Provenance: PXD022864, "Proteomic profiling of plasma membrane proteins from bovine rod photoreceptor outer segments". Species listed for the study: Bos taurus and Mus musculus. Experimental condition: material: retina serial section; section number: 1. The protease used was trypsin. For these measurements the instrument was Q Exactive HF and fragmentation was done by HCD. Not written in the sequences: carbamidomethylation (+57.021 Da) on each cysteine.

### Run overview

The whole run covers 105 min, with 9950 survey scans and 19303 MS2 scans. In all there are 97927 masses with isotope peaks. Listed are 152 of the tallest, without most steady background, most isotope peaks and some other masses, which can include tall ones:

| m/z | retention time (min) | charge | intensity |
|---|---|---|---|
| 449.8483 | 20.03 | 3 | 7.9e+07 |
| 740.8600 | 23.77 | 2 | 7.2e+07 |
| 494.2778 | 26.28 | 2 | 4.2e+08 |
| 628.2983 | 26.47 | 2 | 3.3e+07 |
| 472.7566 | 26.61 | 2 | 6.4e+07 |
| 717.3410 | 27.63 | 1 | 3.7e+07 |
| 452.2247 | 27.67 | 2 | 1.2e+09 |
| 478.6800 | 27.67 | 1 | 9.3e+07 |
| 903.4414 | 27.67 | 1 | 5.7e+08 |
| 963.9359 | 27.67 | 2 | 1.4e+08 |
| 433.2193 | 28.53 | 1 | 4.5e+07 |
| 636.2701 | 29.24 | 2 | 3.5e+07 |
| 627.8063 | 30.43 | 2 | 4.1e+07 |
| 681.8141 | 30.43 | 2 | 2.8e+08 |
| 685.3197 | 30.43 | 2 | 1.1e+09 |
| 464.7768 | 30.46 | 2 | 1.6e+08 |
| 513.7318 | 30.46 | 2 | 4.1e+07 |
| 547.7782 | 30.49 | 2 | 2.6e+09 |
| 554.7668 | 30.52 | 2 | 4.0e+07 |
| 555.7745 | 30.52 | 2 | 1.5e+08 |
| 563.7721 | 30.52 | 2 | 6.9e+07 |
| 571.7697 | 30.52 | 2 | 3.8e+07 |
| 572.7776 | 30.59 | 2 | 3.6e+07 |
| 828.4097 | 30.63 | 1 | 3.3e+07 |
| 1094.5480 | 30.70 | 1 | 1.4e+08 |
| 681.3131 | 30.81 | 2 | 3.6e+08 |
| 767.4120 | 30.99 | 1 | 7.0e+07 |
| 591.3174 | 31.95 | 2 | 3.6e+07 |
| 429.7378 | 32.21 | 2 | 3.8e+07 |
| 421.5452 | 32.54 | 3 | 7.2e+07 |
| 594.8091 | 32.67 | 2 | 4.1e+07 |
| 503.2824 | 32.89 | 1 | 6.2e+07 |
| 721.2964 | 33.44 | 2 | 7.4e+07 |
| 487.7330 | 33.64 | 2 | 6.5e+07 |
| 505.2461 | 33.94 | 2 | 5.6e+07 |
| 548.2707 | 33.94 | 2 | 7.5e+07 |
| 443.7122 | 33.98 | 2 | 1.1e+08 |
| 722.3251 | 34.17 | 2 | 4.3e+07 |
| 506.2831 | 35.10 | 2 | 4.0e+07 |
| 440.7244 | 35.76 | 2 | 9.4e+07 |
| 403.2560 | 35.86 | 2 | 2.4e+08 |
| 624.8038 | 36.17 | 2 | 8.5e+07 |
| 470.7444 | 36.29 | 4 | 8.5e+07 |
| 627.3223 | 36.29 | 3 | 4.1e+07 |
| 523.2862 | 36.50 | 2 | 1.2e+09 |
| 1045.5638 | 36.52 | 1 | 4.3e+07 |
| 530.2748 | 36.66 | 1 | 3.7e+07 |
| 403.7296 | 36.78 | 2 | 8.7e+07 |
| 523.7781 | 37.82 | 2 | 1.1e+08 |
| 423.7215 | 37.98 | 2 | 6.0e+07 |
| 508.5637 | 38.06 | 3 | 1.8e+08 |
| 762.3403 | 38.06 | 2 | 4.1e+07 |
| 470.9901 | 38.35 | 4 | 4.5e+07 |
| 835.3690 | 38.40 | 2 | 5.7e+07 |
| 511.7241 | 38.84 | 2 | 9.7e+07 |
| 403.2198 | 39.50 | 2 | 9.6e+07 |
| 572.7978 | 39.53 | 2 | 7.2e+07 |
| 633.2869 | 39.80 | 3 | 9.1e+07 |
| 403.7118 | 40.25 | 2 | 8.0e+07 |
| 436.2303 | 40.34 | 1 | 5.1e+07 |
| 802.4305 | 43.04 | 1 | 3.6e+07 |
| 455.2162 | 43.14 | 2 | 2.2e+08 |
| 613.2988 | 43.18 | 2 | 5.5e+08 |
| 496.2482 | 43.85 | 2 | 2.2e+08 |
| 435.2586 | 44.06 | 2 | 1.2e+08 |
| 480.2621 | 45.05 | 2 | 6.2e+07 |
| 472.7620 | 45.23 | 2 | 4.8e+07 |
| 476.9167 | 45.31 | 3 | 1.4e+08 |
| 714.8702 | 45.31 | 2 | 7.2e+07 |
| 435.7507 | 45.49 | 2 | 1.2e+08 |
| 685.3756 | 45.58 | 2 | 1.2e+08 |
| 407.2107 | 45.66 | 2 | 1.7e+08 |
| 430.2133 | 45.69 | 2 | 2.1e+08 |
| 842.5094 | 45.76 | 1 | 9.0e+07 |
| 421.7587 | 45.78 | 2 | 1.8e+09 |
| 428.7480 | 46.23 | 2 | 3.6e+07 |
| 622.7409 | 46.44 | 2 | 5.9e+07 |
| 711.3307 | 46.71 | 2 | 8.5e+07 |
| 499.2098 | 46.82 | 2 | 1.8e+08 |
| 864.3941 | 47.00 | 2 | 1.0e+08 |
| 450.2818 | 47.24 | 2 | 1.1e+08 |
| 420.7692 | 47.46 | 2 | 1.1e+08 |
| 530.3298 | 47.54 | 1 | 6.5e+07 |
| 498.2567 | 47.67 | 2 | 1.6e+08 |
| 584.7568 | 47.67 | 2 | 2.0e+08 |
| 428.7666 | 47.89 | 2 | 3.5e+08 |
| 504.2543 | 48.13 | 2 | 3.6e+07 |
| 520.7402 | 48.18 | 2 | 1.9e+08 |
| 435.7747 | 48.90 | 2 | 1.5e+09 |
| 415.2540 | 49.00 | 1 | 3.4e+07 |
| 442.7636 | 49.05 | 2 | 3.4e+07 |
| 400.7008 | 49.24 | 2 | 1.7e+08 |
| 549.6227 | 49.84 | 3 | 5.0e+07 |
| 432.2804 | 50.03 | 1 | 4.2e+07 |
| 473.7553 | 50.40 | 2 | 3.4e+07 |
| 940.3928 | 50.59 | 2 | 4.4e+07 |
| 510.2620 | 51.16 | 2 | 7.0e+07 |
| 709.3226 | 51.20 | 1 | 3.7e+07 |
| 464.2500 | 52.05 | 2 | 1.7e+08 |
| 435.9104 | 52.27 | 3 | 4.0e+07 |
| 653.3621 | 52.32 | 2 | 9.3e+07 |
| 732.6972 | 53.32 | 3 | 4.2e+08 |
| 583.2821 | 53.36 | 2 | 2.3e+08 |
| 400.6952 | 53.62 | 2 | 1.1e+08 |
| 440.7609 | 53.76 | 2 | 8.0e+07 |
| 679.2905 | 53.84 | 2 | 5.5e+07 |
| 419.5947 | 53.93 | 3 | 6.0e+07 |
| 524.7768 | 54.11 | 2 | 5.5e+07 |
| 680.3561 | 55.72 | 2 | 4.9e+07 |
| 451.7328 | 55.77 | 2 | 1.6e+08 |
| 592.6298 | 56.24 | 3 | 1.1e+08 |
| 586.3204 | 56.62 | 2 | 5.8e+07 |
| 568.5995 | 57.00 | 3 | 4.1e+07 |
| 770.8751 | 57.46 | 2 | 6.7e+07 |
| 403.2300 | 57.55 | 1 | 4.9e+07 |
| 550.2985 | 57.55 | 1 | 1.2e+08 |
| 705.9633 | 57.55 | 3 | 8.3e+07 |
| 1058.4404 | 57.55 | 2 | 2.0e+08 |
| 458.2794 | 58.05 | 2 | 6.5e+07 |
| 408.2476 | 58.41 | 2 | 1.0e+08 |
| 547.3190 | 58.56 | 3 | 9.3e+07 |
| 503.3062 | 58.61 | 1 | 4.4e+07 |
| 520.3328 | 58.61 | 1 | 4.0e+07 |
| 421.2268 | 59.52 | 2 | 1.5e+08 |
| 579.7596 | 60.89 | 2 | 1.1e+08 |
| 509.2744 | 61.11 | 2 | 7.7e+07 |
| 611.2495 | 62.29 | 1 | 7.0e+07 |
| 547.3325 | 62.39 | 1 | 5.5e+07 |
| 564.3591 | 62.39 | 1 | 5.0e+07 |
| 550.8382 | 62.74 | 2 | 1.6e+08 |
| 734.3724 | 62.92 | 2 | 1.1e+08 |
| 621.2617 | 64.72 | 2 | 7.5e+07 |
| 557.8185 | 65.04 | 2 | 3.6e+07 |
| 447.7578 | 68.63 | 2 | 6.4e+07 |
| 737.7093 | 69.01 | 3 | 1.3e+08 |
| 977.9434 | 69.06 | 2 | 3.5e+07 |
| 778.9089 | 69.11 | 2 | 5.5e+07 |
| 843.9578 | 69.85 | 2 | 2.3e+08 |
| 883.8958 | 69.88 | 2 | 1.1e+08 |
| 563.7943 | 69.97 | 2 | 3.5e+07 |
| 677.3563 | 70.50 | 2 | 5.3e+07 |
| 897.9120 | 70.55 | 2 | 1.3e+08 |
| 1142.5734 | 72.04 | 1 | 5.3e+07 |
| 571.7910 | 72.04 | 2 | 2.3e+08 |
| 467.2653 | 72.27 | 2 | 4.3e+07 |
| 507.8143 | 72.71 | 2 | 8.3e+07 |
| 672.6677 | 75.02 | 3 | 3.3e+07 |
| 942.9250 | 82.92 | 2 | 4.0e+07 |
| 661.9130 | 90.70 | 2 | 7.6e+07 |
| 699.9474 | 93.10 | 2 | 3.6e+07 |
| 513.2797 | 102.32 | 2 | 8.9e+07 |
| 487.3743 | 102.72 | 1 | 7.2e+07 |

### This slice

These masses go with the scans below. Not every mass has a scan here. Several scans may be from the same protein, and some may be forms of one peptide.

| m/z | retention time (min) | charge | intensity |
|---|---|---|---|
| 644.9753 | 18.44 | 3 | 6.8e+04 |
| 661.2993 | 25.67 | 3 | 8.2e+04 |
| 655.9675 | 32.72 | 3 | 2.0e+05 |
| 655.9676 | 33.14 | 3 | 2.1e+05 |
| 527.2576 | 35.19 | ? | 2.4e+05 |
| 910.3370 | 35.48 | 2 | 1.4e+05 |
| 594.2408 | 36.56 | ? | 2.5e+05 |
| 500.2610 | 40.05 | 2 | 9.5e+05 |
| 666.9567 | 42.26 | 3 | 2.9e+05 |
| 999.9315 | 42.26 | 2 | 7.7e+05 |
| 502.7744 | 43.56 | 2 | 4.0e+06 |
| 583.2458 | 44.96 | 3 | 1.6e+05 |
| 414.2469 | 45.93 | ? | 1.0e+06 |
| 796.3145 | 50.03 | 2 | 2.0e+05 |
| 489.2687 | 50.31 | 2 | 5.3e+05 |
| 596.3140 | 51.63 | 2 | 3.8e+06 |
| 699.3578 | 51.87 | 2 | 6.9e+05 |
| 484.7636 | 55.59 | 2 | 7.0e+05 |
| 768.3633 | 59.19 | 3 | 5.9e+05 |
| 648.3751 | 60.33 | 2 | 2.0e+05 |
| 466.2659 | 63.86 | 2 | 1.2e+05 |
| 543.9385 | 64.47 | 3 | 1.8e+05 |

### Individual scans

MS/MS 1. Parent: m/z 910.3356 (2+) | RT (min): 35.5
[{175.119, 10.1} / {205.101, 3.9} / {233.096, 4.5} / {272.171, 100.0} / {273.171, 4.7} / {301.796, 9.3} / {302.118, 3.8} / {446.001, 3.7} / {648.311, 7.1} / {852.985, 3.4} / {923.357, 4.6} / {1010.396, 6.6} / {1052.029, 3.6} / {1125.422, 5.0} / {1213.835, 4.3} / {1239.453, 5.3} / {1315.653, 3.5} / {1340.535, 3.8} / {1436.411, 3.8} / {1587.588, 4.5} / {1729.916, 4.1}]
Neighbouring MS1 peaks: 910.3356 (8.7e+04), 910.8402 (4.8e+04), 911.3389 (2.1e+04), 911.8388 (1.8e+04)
Call: MTSCTNDSCDFNDPR
Estimated confidence: 99%
Assignments: y1 (175.119); a2 (205.101); b2 (233.096); y2 (272.171); b3-H2O (302.118); y5 (648.311); y7 (923.357); y8 (1010.396); y9 (1125.422); y10 (1239.453); y11 (1340.535); y13 (1587.588)

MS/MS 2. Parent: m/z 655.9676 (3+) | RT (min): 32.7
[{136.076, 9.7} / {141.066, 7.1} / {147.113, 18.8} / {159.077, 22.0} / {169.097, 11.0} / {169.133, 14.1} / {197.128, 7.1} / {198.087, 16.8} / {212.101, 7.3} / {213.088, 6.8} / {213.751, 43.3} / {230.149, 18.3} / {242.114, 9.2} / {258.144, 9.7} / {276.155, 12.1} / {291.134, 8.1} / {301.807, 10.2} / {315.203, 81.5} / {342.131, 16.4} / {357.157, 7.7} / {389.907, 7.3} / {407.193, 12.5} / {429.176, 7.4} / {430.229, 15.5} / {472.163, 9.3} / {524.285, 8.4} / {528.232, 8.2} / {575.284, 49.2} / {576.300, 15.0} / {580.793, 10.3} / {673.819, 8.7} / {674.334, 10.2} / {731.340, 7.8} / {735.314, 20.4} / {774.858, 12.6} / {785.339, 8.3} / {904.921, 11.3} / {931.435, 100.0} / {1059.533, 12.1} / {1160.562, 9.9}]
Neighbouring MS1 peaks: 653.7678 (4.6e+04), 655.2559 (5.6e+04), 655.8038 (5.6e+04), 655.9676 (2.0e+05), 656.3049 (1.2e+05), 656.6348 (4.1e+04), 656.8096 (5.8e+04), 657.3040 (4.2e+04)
Call: ASGTTSN(+0.98)GETKPVCPAMEK
Estimated confidence: 90%
Assignments: b2-H2O (141.066); y1 (147.113); b2 (159.077); PA internal (169.097); PV-CO internal (169.133); PV internal (197.128); b3-H2O (198.087); TK internal (230.149); y2-H2O (258.144); y2 (276.155); PVC internal (357.157); y3 (407.193); PAME internal (429.176); y5 (575.284); y10++ (580.793); y12++ (673.819); y13++ (731.340); y6 (735.314); y14++ (774.858); y8 (931.435); y9 (1059.533); y10 (1160.562)

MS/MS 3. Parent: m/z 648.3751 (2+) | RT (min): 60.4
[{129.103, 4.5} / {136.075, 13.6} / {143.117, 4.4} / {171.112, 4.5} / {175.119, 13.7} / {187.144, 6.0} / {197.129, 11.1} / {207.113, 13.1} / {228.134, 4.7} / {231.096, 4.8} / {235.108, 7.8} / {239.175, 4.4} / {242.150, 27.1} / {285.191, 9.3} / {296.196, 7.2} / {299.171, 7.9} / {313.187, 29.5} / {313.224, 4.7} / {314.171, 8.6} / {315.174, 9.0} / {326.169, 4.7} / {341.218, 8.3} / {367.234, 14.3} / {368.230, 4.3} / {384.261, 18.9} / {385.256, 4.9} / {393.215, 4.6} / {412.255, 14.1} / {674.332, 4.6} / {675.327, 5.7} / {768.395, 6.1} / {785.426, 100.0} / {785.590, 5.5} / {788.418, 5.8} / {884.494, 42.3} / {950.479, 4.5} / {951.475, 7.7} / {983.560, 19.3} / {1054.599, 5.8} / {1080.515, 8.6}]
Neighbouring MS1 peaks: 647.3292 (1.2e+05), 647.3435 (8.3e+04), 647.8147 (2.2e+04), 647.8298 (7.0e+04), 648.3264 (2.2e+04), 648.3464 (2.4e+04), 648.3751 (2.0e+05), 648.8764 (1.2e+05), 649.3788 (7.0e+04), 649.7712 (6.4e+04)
Call: AGLAVVPTNNALR
Estimated confidence: 90%
Assignments: GL-CO internal (143.117); GL internal (171.112); y1 (175.119); VP internal (197.129); b3 (242.150); a4 (285.191); VVP internal (296.196); NAL internal (299.171); b4 (313.187); GLAV internal (341.218); AVVP internal (367.234); a5 (384.261); y7++ (393.215); b5 (412.255); y7-NH3 (768.395); y7 (785.426); y8 (884.494); y9 (983.560); y10 (1054.599)

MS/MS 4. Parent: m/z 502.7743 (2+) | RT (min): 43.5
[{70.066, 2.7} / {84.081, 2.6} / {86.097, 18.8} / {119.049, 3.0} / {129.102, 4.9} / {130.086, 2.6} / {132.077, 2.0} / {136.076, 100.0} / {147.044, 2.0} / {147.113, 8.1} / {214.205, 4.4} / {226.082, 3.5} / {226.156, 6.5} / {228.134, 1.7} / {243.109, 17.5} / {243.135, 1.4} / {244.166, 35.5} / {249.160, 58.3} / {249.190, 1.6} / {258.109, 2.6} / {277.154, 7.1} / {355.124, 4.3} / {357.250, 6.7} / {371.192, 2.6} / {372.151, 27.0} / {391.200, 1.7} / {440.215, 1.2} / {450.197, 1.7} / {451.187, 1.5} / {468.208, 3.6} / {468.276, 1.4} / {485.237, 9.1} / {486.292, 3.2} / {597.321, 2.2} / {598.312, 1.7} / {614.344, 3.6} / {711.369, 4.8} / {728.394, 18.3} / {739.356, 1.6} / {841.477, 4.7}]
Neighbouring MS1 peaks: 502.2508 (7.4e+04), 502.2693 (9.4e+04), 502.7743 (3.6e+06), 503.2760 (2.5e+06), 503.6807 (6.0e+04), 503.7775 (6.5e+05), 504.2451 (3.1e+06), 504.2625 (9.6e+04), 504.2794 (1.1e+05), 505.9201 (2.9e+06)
Call: YLNQELPK
Estimated confidence: 99%
Assignments: immonium P (70.066); immonium K-NH3 (84.081); immonium L/I (86.097); y1-H2O (129.102); y1-NH3 (130.086); immonium Y (136.076); y1 (147.113); y2-H2O (226.156); LN internal (228.134); NQ internal (243.109); EL internal (243.135); y2 (244.166); a2 (249.160); QE internal (258.109); b2 (277.154); y3 (357.250); QEL internal (371.192); NQE internal (372.151); b3 (391.200); LNQE internal (485.237); y4 (486.292); y5-NH3 (597.321); y6-NH3 (711.369); y6 (728.394); y7 (841.477)

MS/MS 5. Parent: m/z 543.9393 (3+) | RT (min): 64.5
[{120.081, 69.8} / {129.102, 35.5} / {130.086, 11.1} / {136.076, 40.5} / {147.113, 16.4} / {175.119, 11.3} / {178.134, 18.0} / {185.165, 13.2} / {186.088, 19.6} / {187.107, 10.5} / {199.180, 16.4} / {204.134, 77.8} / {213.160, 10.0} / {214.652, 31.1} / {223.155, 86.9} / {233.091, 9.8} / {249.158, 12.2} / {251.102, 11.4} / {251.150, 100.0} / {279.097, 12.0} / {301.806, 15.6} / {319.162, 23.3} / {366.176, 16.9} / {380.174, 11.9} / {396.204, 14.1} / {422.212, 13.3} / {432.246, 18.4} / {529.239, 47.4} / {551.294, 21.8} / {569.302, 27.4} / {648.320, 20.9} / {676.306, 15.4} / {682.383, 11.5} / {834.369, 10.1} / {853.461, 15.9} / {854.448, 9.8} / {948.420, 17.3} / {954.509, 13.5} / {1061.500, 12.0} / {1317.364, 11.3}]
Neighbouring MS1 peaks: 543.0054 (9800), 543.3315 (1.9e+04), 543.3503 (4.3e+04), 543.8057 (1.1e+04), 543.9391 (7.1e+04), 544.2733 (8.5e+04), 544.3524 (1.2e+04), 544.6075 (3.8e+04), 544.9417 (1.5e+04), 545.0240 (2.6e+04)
Call: HLYDFTGNLHLDGK
Estimated confidence: 99%
Assignments: immonium F (120.081); y1-H2O (129.102); y1-NH3 (130.086); immonium Y (136.076); y1 (147.113); y2-NH3 (187.107); y2 (204.134); a2 (223.155); YD-CO internal (251.102); b2 (251.150); YD internal (279.097); y3 (319.162); HLD internal (366.176); b6-H2O++ (380.174); b3-H2O (396.204); GNLH internal (422.212); y4 (432.246); b4 (529.239); y10++ (551.294); y5 (569.302); b5 (676.306); y6 (682.383); b7 (834.369); y8 (853.461); b8 (948.420); y9 (954.509); b9 (1061.500)

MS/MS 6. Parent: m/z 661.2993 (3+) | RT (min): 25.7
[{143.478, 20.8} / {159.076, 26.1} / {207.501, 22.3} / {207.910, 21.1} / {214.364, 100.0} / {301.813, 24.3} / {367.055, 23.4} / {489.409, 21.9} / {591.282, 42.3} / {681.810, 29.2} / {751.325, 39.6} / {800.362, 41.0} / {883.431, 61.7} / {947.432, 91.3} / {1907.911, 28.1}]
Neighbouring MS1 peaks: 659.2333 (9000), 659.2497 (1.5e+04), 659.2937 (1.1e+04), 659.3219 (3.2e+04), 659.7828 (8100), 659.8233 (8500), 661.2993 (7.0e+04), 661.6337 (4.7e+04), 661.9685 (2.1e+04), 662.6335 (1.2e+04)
Compared with scan 2, the neutral mass is about 16.00 Da heavier. Recurring here: scan 2's b2. Moved by the same mass: scan 2's y5 to 591.282, y8 to 947.432.
Call: ASGTTSN(+0.98)GETKPVCPAM(+15.99)EK
Estimated confidence: 90%
Assignments: b2 (159.076); y5 (591.282); y8-CH4SO (883.431); y8 (947.432)

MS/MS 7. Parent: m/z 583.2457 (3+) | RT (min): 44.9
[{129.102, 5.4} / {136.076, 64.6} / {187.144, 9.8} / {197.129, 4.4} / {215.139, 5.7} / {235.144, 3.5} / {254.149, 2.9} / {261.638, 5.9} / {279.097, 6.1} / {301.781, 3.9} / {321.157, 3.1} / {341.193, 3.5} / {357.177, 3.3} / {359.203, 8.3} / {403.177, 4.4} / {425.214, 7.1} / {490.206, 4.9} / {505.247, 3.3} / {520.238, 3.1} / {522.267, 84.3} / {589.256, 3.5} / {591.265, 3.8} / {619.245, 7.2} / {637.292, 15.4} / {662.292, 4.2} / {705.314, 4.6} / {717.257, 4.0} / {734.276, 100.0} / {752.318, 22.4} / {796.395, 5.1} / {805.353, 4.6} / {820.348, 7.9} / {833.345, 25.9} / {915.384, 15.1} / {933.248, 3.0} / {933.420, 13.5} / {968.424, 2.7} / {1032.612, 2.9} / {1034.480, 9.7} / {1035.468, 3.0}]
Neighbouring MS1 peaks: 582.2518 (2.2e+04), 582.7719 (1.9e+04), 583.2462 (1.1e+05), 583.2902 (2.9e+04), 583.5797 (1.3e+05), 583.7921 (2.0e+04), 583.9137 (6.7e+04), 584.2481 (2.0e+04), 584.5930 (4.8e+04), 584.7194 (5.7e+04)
Call: RMDSEDVYDDPSRY
Estimated confidence: 99%
Assignments: immonium Y (136.076); y4++ (261.638); YD internal (279.097); y2-NH3 (321.157); PSR internal (341.193); b3 (403.177); y3 (425.214); b4 (490.206); y4 (522.267); b5 (619.245); y5 (637.292); b6-NH3 (717.257); b6 (734.276); y6 (752.318); a7 (805.353); b7 (833.345); y7 (915.384)

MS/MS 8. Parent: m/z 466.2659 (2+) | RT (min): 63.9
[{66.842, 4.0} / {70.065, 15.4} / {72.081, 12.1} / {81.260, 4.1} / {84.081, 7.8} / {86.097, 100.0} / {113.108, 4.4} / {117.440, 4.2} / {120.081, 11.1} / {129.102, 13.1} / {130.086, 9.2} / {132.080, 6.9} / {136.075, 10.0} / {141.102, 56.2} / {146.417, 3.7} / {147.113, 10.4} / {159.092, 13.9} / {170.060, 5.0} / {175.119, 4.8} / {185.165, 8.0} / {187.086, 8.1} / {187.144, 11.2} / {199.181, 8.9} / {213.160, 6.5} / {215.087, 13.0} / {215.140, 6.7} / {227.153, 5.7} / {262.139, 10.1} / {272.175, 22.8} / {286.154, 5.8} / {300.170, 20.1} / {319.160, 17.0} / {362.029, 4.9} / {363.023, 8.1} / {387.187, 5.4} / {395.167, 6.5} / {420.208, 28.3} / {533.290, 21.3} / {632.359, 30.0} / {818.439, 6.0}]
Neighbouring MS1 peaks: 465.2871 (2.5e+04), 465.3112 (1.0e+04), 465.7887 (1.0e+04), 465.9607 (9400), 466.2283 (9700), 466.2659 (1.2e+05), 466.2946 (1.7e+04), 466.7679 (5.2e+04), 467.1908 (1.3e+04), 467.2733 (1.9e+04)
Call: IWVLTGDK
Estimated confidence: 98%
Assignments: immonium V (72.081); immonium K-NH3 (84.081); immonium L/I (86.097); y1-H2O (129.102); y1-NH3 (130.086); y1 (147.113); immonium W (159.092); VL-CO internal (185.165); LT-CO internal (187.144); VL internal (213.160); LT internal (215.140); y2 (262.139); a2 (272.175); WV internal (286.154); b2 (300.170); y3 (319.160); LTGD internal (387.187); y4 (420.208); y5 (533.290); y6 (632.359); y7 (818.439)

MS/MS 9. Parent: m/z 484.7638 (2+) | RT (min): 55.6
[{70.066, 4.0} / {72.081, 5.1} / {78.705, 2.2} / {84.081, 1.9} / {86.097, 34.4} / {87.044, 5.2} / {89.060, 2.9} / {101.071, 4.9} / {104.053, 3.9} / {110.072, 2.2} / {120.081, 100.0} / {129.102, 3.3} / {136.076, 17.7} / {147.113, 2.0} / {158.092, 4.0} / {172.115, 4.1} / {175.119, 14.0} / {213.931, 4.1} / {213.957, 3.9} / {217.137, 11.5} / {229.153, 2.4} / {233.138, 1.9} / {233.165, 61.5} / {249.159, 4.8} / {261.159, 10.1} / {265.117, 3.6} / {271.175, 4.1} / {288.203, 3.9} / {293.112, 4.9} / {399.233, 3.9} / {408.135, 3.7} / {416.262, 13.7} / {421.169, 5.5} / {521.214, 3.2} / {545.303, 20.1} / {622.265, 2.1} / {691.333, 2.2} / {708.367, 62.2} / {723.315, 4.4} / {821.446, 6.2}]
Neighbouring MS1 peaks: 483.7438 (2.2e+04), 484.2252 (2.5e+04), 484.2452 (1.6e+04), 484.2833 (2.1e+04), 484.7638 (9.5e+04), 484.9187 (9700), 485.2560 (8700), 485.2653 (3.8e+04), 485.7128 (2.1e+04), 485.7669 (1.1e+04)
Call: FLYEQIR
Estimated confidence: 99%
Assignments: immonium L/I (86.097); immonium Q (101.071); immonium F (120.081); immonium Y (136.076); y1-NH3 (158.092); y1 (175.119); a2 (233.165); b2 (261.159); YE-CO internal (265.117); y2-NH3 (271.175); y2 (288.203); YE internal (293.112); y3-NH3 (399.233); y3 (416.262); YEQ internal (421.169); y4 (545.303); y5 (708.367); y6 (821.446)

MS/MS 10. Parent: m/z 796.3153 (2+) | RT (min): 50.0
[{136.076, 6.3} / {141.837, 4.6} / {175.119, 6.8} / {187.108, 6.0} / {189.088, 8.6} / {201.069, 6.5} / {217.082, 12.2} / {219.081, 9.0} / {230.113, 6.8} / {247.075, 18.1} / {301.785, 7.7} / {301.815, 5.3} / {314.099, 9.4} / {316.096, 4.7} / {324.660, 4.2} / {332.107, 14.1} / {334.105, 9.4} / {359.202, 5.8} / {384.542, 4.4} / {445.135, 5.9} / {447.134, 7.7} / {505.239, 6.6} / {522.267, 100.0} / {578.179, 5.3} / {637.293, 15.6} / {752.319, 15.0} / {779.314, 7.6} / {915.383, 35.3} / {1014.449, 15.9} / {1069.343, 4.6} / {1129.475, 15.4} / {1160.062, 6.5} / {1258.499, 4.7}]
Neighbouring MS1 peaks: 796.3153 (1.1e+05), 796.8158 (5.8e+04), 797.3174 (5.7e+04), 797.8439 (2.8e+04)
Relative to scan 7, the neutral mass is about 156.10 Da lighter. Shared peaks include scan 7's y4, y5, y6 and y7. Moved by the same mass: scan 7's b3 to 247.075 (b2 here), b4 to 334.105 (b3 here), b6 to 578.179 (b5 here).
Call: MDSEDVYDDPSRY
Estimated confidence: 99%
Assignments: immonium Y (136.076); SE-CO internal (189.088); SE internal (217.082); a2 (219.081); b2 (247.075); DSE-H2O internal (314.099); b3-H2O (316.096); DSE internal (332.107); b3 (334.105); b4-H2O (445.135); DSED internal (447.134); y4-NH3 (505.239); y4 (522.267); b5 (578.179); y5 (637.293); y6 (752.319); y7 (915.383); y8 (1014.449); y9 (1129.475)

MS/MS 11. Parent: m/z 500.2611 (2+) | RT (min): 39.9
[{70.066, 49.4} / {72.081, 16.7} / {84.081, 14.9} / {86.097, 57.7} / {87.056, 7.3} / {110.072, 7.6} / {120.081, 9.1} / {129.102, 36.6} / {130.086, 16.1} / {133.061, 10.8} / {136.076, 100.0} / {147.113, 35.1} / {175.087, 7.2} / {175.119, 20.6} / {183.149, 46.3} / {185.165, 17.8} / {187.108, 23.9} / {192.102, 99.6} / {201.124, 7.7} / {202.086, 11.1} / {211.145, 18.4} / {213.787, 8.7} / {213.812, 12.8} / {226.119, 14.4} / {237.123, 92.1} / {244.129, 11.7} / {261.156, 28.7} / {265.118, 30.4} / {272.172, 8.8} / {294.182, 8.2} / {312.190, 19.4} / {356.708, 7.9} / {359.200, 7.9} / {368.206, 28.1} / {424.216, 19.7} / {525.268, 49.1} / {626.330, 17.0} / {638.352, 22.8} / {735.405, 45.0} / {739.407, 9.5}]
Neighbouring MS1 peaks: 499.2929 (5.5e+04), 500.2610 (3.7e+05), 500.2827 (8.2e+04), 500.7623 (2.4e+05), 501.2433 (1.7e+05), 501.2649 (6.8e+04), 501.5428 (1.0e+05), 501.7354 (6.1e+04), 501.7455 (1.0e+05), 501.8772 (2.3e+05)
Call: YTPLTYNK
Estimated confidence: 99%
Assignments: immonium P (70.066); immonium K-NH3 (84.081); immonium L/I (86.097); immonium N (87.056); y1-H2O (129.102); y1-NH3 (130.086); immonium Y (136.076); y1 (147.113); PL-CO internal (183.149); PL internal (211.145); a2 (237.123); y2-NH3 (244.129); y2 (261.156); b2 (265.118); TPL-H2O internal (294.182); TPL internal (312.190); y6-H2O++ (359.200); y6++ (368.206); y3 (424.216); y4 (525.268); y5 (638.352); y6 (735.405)

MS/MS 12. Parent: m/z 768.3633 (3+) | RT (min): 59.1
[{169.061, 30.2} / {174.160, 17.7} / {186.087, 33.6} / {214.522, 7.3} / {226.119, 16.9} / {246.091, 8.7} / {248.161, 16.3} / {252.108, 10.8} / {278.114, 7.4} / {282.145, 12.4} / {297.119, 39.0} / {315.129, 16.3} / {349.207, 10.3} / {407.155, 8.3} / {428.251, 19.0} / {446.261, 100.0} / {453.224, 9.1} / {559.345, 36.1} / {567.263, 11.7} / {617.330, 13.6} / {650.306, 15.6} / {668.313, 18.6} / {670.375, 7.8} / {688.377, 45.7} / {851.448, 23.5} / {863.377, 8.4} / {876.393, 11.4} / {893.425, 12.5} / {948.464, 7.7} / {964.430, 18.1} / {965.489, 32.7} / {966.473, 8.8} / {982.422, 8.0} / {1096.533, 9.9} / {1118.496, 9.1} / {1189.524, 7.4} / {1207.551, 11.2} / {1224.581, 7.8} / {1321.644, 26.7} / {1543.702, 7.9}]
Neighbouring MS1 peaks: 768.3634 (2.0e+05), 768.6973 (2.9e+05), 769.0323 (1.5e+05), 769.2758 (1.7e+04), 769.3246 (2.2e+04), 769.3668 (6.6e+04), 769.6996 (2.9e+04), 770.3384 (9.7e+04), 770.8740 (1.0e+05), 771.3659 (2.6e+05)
Call: EGQPAFHNTPGAMNYELPTTK
Estimated confidence: 99%
Assignments: b2-H2O (169.061); GQ internal (186.087); QP internal (226.119); MN internal (246.091); y2 (248.161); HN internal (252.108); NY internal (278.114); b3-H2O (297.119); b3 (315.129); y3 (349.207); NYE internal (407.155); y4-H2O (428.251); y4 (446.261); PAFH internal (453.224); y5 (559.345); PAFHN internal (567.263); PAFHNT internal (668.313); y6-H2O (670.375); y6 (688.377); y7 (851.448); b8-H2O (863.377); y8-NH3 (948.464); b9-H2O (964.430); y8 (965.489); b9 (982.422); y9 (1096.533); b11-H2O (1118.496); b12-H2O (1189.524); b12 (1207.551); y11 (1224.581); y12 (1321.644)

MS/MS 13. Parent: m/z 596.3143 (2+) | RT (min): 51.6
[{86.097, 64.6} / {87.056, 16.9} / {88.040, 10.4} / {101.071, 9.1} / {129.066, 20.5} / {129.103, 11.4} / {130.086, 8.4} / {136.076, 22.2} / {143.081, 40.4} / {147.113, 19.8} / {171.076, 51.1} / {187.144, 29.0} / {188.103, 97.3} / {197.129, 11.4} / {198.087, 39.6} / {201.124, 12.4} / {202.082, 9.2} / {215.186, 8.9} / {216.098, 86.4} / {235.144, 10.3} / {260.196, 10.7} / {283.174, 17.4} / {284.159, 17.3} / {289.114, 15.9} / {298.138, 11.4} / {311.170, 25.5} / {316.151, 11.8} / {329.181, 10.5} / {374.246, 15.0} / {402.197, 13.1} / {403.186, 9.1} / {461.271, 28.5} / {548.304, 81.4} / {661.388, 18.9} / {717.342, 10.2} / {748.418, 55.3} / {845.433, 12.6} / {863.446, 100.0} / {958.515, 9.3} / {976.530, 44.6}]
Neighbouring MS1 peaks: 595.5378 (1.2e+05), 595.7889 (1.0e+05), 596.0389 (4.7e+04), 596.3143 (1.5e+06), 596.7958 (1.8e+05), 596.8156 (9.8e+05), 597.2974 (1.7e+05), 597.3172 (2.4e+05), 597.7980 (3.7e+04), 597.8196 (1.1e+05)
Call: NTLDSISSNIK
Estimated confidence: 99%
Assignments: immonium L/I (86.097); a1 (87.056); immonium D (88.040); y1-H2O (129.103); y1-NH3 (130.086); y1 (147.113); a2 (188.103); b2-H2O (198.087); SI internal (201.124); SN internal (202.082); b2 (216.098); y2 (260.196); SSN internal (289.114); LDS-H2O internal (298.138); b3-H2O (311.170); LDS internal (316.151); b3 (329.181); ISSN internal (402.197); y4 (461.271); y5 (548.304); y6 (661.388); y7 (748.418); y8-H2O (845.433); y8 (863.446); y9-H2O (958.515); y9 (976.530)

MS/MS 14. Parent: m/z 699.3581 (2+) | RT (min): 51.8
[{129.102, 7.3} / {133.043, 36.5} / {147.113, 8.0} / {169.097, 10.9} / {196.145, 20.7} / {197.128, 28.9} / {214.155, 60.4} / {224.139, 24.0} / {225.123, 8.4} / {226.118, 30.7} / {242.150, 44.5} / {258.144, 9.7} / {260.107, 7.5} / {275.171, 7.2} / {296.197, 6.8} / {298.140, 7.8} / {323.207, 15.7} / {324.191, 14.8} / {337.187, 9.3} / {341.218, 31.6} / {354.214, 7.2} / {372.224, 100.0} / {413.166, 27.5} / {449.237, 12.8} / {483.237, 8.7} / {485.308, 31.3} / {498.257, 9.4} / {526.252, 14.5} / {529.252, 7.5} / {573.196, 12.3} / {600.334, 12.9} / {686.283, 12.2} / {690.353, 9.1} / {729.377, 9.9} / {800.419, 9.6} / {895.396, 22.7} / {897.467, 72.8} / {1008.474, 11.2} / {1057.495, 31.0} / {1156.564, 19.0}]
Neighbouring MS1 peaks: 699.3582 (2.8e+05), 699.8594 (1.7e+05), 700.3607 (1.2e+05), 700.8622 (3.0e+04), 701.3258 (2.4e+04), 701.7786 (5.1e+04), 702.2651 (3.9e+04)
Call: QLVCPAEDLPQK
Estimated confidence: 99%
Assignments: y1-H2O (129.102); immonium C(cam) (133.043); y1 (147.113); PA internal (169.097); a2 (214.155); b2-H2O (224.139); b2-NH3 (225.123); PQ internal (226.118); b2 (242.150); y2-NH3 (258.144); VC internal (260.107); y2 (275.171); PAE internal (298.140); b3-H2O (323.207); b3-NH3 (324.191); b3 (341.218); y3-H2O (354.214); y3 (372.224); PAED internal (413.166); y8++ (449.237); b4-H2O (483.237); y4 (485.308); PAEDL internal (526.252); y9++ (529.252); y5 (600.334); p-H2O++ (690.353); y6 (729.377); y7 (800.419); b8-H2O (895.396); y8 (897.467); b9-H2O (1008.474); y9 (1057.495); y10 (1156.564)

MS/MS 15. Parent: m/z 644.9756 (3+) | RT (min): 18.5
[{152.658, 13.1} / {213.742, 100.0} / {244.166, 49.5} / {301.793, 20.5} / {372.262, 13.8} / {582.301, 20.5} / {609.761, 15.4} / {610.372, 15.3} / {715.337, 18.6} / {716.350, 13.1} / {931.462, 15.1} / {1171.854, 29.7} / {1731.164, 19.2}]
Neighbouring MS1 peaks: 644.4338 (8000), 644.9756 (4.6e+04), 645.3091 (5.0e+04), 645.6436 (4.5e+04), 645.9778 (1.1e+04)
Call: REGKEDEASTDVDEKPK
Estimated confidence: 90%
Assignments: y2 (244.166); y3 (372.262); b5-H2O (582.301); b11++ (609.761); b6 (715.337); y8 (931.462)

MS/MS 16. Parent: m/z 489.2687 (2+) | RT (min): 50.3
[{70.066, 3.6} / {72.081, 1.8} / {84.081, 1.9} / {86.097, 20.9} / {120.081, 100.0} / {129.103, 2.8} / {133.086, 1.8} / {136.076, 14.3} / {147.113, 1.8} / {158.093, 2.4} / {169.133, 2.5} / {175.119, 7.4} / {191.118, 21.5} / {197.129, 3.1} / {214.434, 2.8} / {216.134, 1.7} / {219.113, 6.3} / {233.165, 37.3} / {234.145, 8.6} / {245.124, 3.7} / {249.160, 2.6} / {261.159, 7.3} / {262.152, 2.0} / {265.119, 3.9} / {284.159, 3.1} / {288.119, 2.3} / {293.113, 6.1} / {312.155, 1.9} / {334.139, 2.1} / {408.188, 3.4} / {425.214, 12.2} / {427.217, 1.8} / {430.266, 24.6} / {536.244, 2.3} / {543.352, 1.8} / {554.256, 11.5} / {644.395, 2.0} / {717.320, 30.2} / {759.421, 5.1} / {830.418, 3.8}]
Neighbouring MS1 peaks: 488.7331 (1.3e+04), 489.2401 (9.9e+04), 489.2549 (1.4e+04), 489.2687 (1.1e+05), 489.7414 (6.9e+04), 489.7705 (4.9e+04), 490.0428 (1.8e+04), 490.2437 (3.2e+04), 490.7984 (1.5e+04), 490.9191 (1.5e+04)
Call: FADTLPVSK
Estimated confidence: 99%
Assignments: immonium P (70.066); immonium V (72.081); immonium K-NH3 (84.081); immonium L/I (86.097); immonium F (120.081); y1-H2O (129.103); y1 (147.113); PV-CO internal (169.133); a2 (191.118); PV internal (197.129); y2-H2O (216.134); b2 (219.113); y2 (234.145); PVS internal (284.159); ADT internal (288.119); b3 (334.139); DTLP internal (427.217); y4 (430.266); y5 (543.352); y6 (644.395); y7 (759.421)

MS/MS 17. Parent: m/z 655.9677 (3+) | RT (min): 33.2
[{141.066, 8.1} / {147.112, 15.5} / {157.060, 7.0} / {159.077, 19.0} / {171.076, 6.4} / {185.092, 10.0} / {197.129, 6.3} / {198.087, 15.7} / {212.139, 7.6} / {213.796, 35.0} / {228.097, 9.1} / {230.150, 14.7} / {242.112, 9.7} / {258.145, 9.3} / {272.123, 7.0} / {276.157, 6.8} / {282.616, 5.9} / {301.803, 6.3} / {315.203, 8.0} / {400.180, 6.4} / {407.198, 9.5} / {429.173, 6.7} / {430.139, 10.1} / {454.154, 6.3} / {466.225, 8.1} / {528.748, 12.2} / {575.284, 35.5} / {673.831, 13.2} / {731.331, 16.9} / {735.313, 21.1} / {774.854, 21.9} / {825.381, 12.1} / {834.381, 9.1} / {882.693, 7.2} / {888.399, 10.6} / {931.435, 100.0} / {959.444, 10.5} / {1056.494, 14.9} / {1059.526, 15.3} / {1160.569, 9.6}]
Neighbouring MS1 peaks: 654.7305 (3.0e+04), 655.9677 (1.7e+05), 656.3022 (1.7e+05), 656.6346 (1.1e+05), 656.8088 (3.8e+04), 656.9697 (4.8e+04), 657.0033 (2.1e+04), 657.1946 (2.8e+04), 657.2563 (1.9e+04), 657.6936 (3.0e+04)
Same precursor as scan 2 and at about the same time. The peaks in common include scan 2's y5, y6, y8, y9, y10, y12++, y13++ and y14++.
Call: ASGTTSN(+0.98)GETKPVCPAMEK
Estimated confidence: 98%
Assignments: b2-H2O (141.066); y1 (147.112); b2 (159.077); PV internal (197.129); b3-H2O (198.087); TK-H2O internal (212.139); TK internal (230.150); y2-H2O (258.145); y2 (276.157); b5-H2O (400.180); y3 (407.198); y8++ (466.225); y5 (575.284); y12++ (673.831); y13++ (731.331); y6 (735.313); y14++ (774.854); y15++ (825.381); y7 (834.381); y8 (931.435); y9 (1059.526); y10 (1160.569)

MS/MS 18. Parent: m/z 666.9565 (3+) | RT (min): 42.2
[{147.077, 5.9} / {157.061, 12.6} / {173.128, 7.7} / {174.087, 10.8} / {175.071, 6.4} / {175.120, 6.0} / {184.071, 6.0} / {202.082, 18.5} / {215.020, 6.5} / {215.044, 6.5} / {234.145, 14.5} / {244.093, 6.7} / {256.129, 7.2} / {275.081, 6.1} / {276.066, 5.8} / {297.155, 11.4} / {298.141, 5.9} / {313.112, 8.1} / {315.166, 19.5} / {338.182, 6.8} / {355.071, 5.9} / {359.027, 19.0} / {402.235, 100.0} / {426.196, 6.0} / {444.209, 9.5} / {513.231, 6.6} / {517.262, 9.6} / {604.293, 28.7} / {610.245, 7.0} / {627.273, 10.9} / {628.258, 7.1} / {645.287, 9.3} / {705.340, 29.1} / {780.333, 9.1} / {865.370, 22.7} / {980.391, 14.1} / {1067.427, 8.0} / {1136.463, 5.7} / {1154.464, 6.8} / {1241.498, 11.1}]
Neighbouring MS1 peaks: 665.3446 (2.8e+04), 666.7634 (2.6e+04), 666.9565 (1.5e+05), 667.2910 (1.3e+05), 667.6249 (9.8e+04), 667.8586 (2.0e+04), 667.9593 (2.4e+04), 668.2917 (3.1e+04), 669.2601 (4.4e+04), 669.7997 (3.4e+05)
Call: NSIENSLSSSDCTSDPASK
Estimated confidence: 99%
Assignments: SS-CO internal (147.077); SS-H2O internal (157.061); a2 (174.087); SS internal (175.071); b2-H2O (184.071); b2 (202.082); y2 (234.145); EN internal (244.093); PAS internal (256.129); DC internal (276.066); b3-H2O (297.155); b3-NH3 (298.141); b3 (315.166); y4 (402.235); b4-H2O (426.196); b4 (444.209); y5 (517.262); y6 (604.293); b6-H2O (627.273); b6-NH3 (628.258); b6 (645.287); y7 (705.340); y8 (865.370); y9 (980.391); y10 (1067.427); y11-H2O (1136.463); y11 (1154.464); y12 (1241.498)

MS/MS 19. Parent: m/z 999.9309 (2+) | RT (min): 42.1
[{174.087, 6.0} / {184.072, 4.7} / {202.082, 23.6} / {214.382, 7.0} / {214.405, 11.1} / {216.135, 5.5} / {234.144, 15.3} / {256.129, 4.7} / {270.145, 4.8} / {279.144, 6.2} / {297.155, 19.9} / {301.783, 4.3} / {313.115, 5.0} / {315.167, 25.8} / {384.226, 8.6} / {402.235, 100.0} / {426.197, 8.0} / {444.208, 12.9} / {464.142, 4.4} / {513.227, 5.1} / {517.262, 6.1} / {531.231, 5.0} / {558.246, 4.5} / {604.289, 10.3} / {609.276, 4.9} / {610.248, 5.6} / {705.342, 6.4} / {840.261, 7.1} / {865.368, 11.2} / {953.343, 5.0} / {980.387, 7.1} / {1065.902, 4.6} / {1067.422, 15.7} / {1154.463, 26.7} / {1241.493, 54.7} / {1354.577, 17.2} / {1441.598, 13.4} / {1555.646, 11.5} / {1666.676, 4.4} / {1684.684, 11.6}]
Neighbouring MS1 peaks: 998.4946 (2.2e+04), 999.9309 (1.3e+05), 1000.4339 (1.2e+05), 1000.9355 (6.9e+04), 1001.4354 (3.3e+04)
Same neutral mass as scan 18, at another charge and at about the same time. Shared peaks include that scan's y5, y6, y7, y8, y9, y10, y11 and y12.
Call: NSIENSLSSSDCTSDPASK
Estimated confidence: 99%
Assignments: a2 (174.087); b2-H2O (184.072); b2 (202.082); y2-H2O (216.135); y2 (234.144); PAS internal (256.129); b3-H2O (297.155); b3 (315.167); y4-H2O (384.226); y4 (402.235); b4-H2O (426.197); b4 (444.208); SDCT internal (464.142); y5 (517.262); b5 (558.246); y6 (604.289); y7 (705.342); y8 (865.368); y9 (980.387); y10 (1067.422); y11 (1154.463); y12 (1241.493); y13 (1354.577); y14 (1441.598); y15 (1555.646); y16-H2O (1666.676); y16 (1684.684)

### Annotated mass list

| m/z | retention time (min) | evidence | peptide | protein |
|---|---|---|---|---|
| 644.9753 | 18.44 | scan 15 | REGKEDEASTDVDEKPK | Slc16a1 |
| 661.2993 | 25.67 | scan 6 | ASGTTSN(+0.98)GETKPVCPAM(+15.99)EK | Slc6a13 |
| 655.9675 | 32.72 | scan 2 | ASGTTSN(+0.98)GETKPVCPAMEK | Slc6a13 |
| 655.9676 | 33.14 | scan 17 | ASGTTSN(+0.98)GETKPVCPAMEK | Slc6a13 |
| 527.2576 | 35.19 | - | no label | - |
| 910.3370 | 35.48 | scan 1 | MTSCTNDSCDFNDPR | Atp8a2 |
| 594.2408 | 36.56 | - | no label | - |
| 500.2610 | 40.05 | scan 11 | YTPLTYNK | Slc6a13 |
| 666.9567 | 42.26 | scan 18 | NSIENSLSSSDCTSDPASK | Prom1 |
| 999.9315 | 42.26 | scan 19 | NSIENSLSSSDCTSDPASK | Prom1 |
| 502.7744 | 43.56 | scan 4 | YLNQELPK | Prom1 |
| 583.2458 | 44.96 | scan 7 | RMDSEDVYDDPSRY | a variant or close relative of Prom1 |
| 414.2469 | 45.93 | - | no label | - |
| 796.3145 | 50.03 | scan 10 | MDSEDVYDDPSRY | a variant or close relative of Prom1 |
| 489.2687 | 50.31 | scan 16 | FADTLPVSK | Mdm1 |
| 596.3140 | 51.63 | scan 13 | NTLDSISSNIK | Prom1 |
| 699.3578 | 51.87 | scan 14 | QLVCPAEDLPQK | Slc6a13 |
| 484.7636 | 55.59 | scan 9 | FLYEQIR | Atp8a2 |
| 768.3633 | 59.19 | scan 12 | EGQPAFHNTPGAMNYELPTTK | Prom1 |
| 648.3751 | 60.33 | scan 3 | AGLAVVPTNNALR | Mdm1 |
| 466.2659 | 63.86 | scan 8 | IWVLTGDK | Atp8a2 (or a close relative) |
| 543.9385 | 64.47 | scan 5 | HLYDFTGNLHLDGK | Atp8a2 |

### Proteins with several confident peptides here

- Scans 1, 5, 8 and 9: 4 peptides of Phospholipid-transporting ATPase IB (Atp8a2, P98200). These scans cover residues 47-53, 206-219, 428-442 and 661-668 of its 1148 residues. 1 of the peptides could also come from a close relative.
- Scans 2, 6, 11, 14 and 17: 3 peptides of Sodium- and chloride-dependent GABA transporter 2 (Slc6a13, P31649). These scans cover residues 5-23, 515-522 and 566-577 of its 602 residues.
- Scans 3 and 16: 2 peptides of Nuclear protein MDM1 (Mdm1, Q9D067). These scans cover residues 179-191 and 605-613 of its 708 residues.
- Scans 4, 7, 10, 12, 13, 18 and 19: 6 peptides of Prominin-1 (Prom1, O54990) or of its close relatives.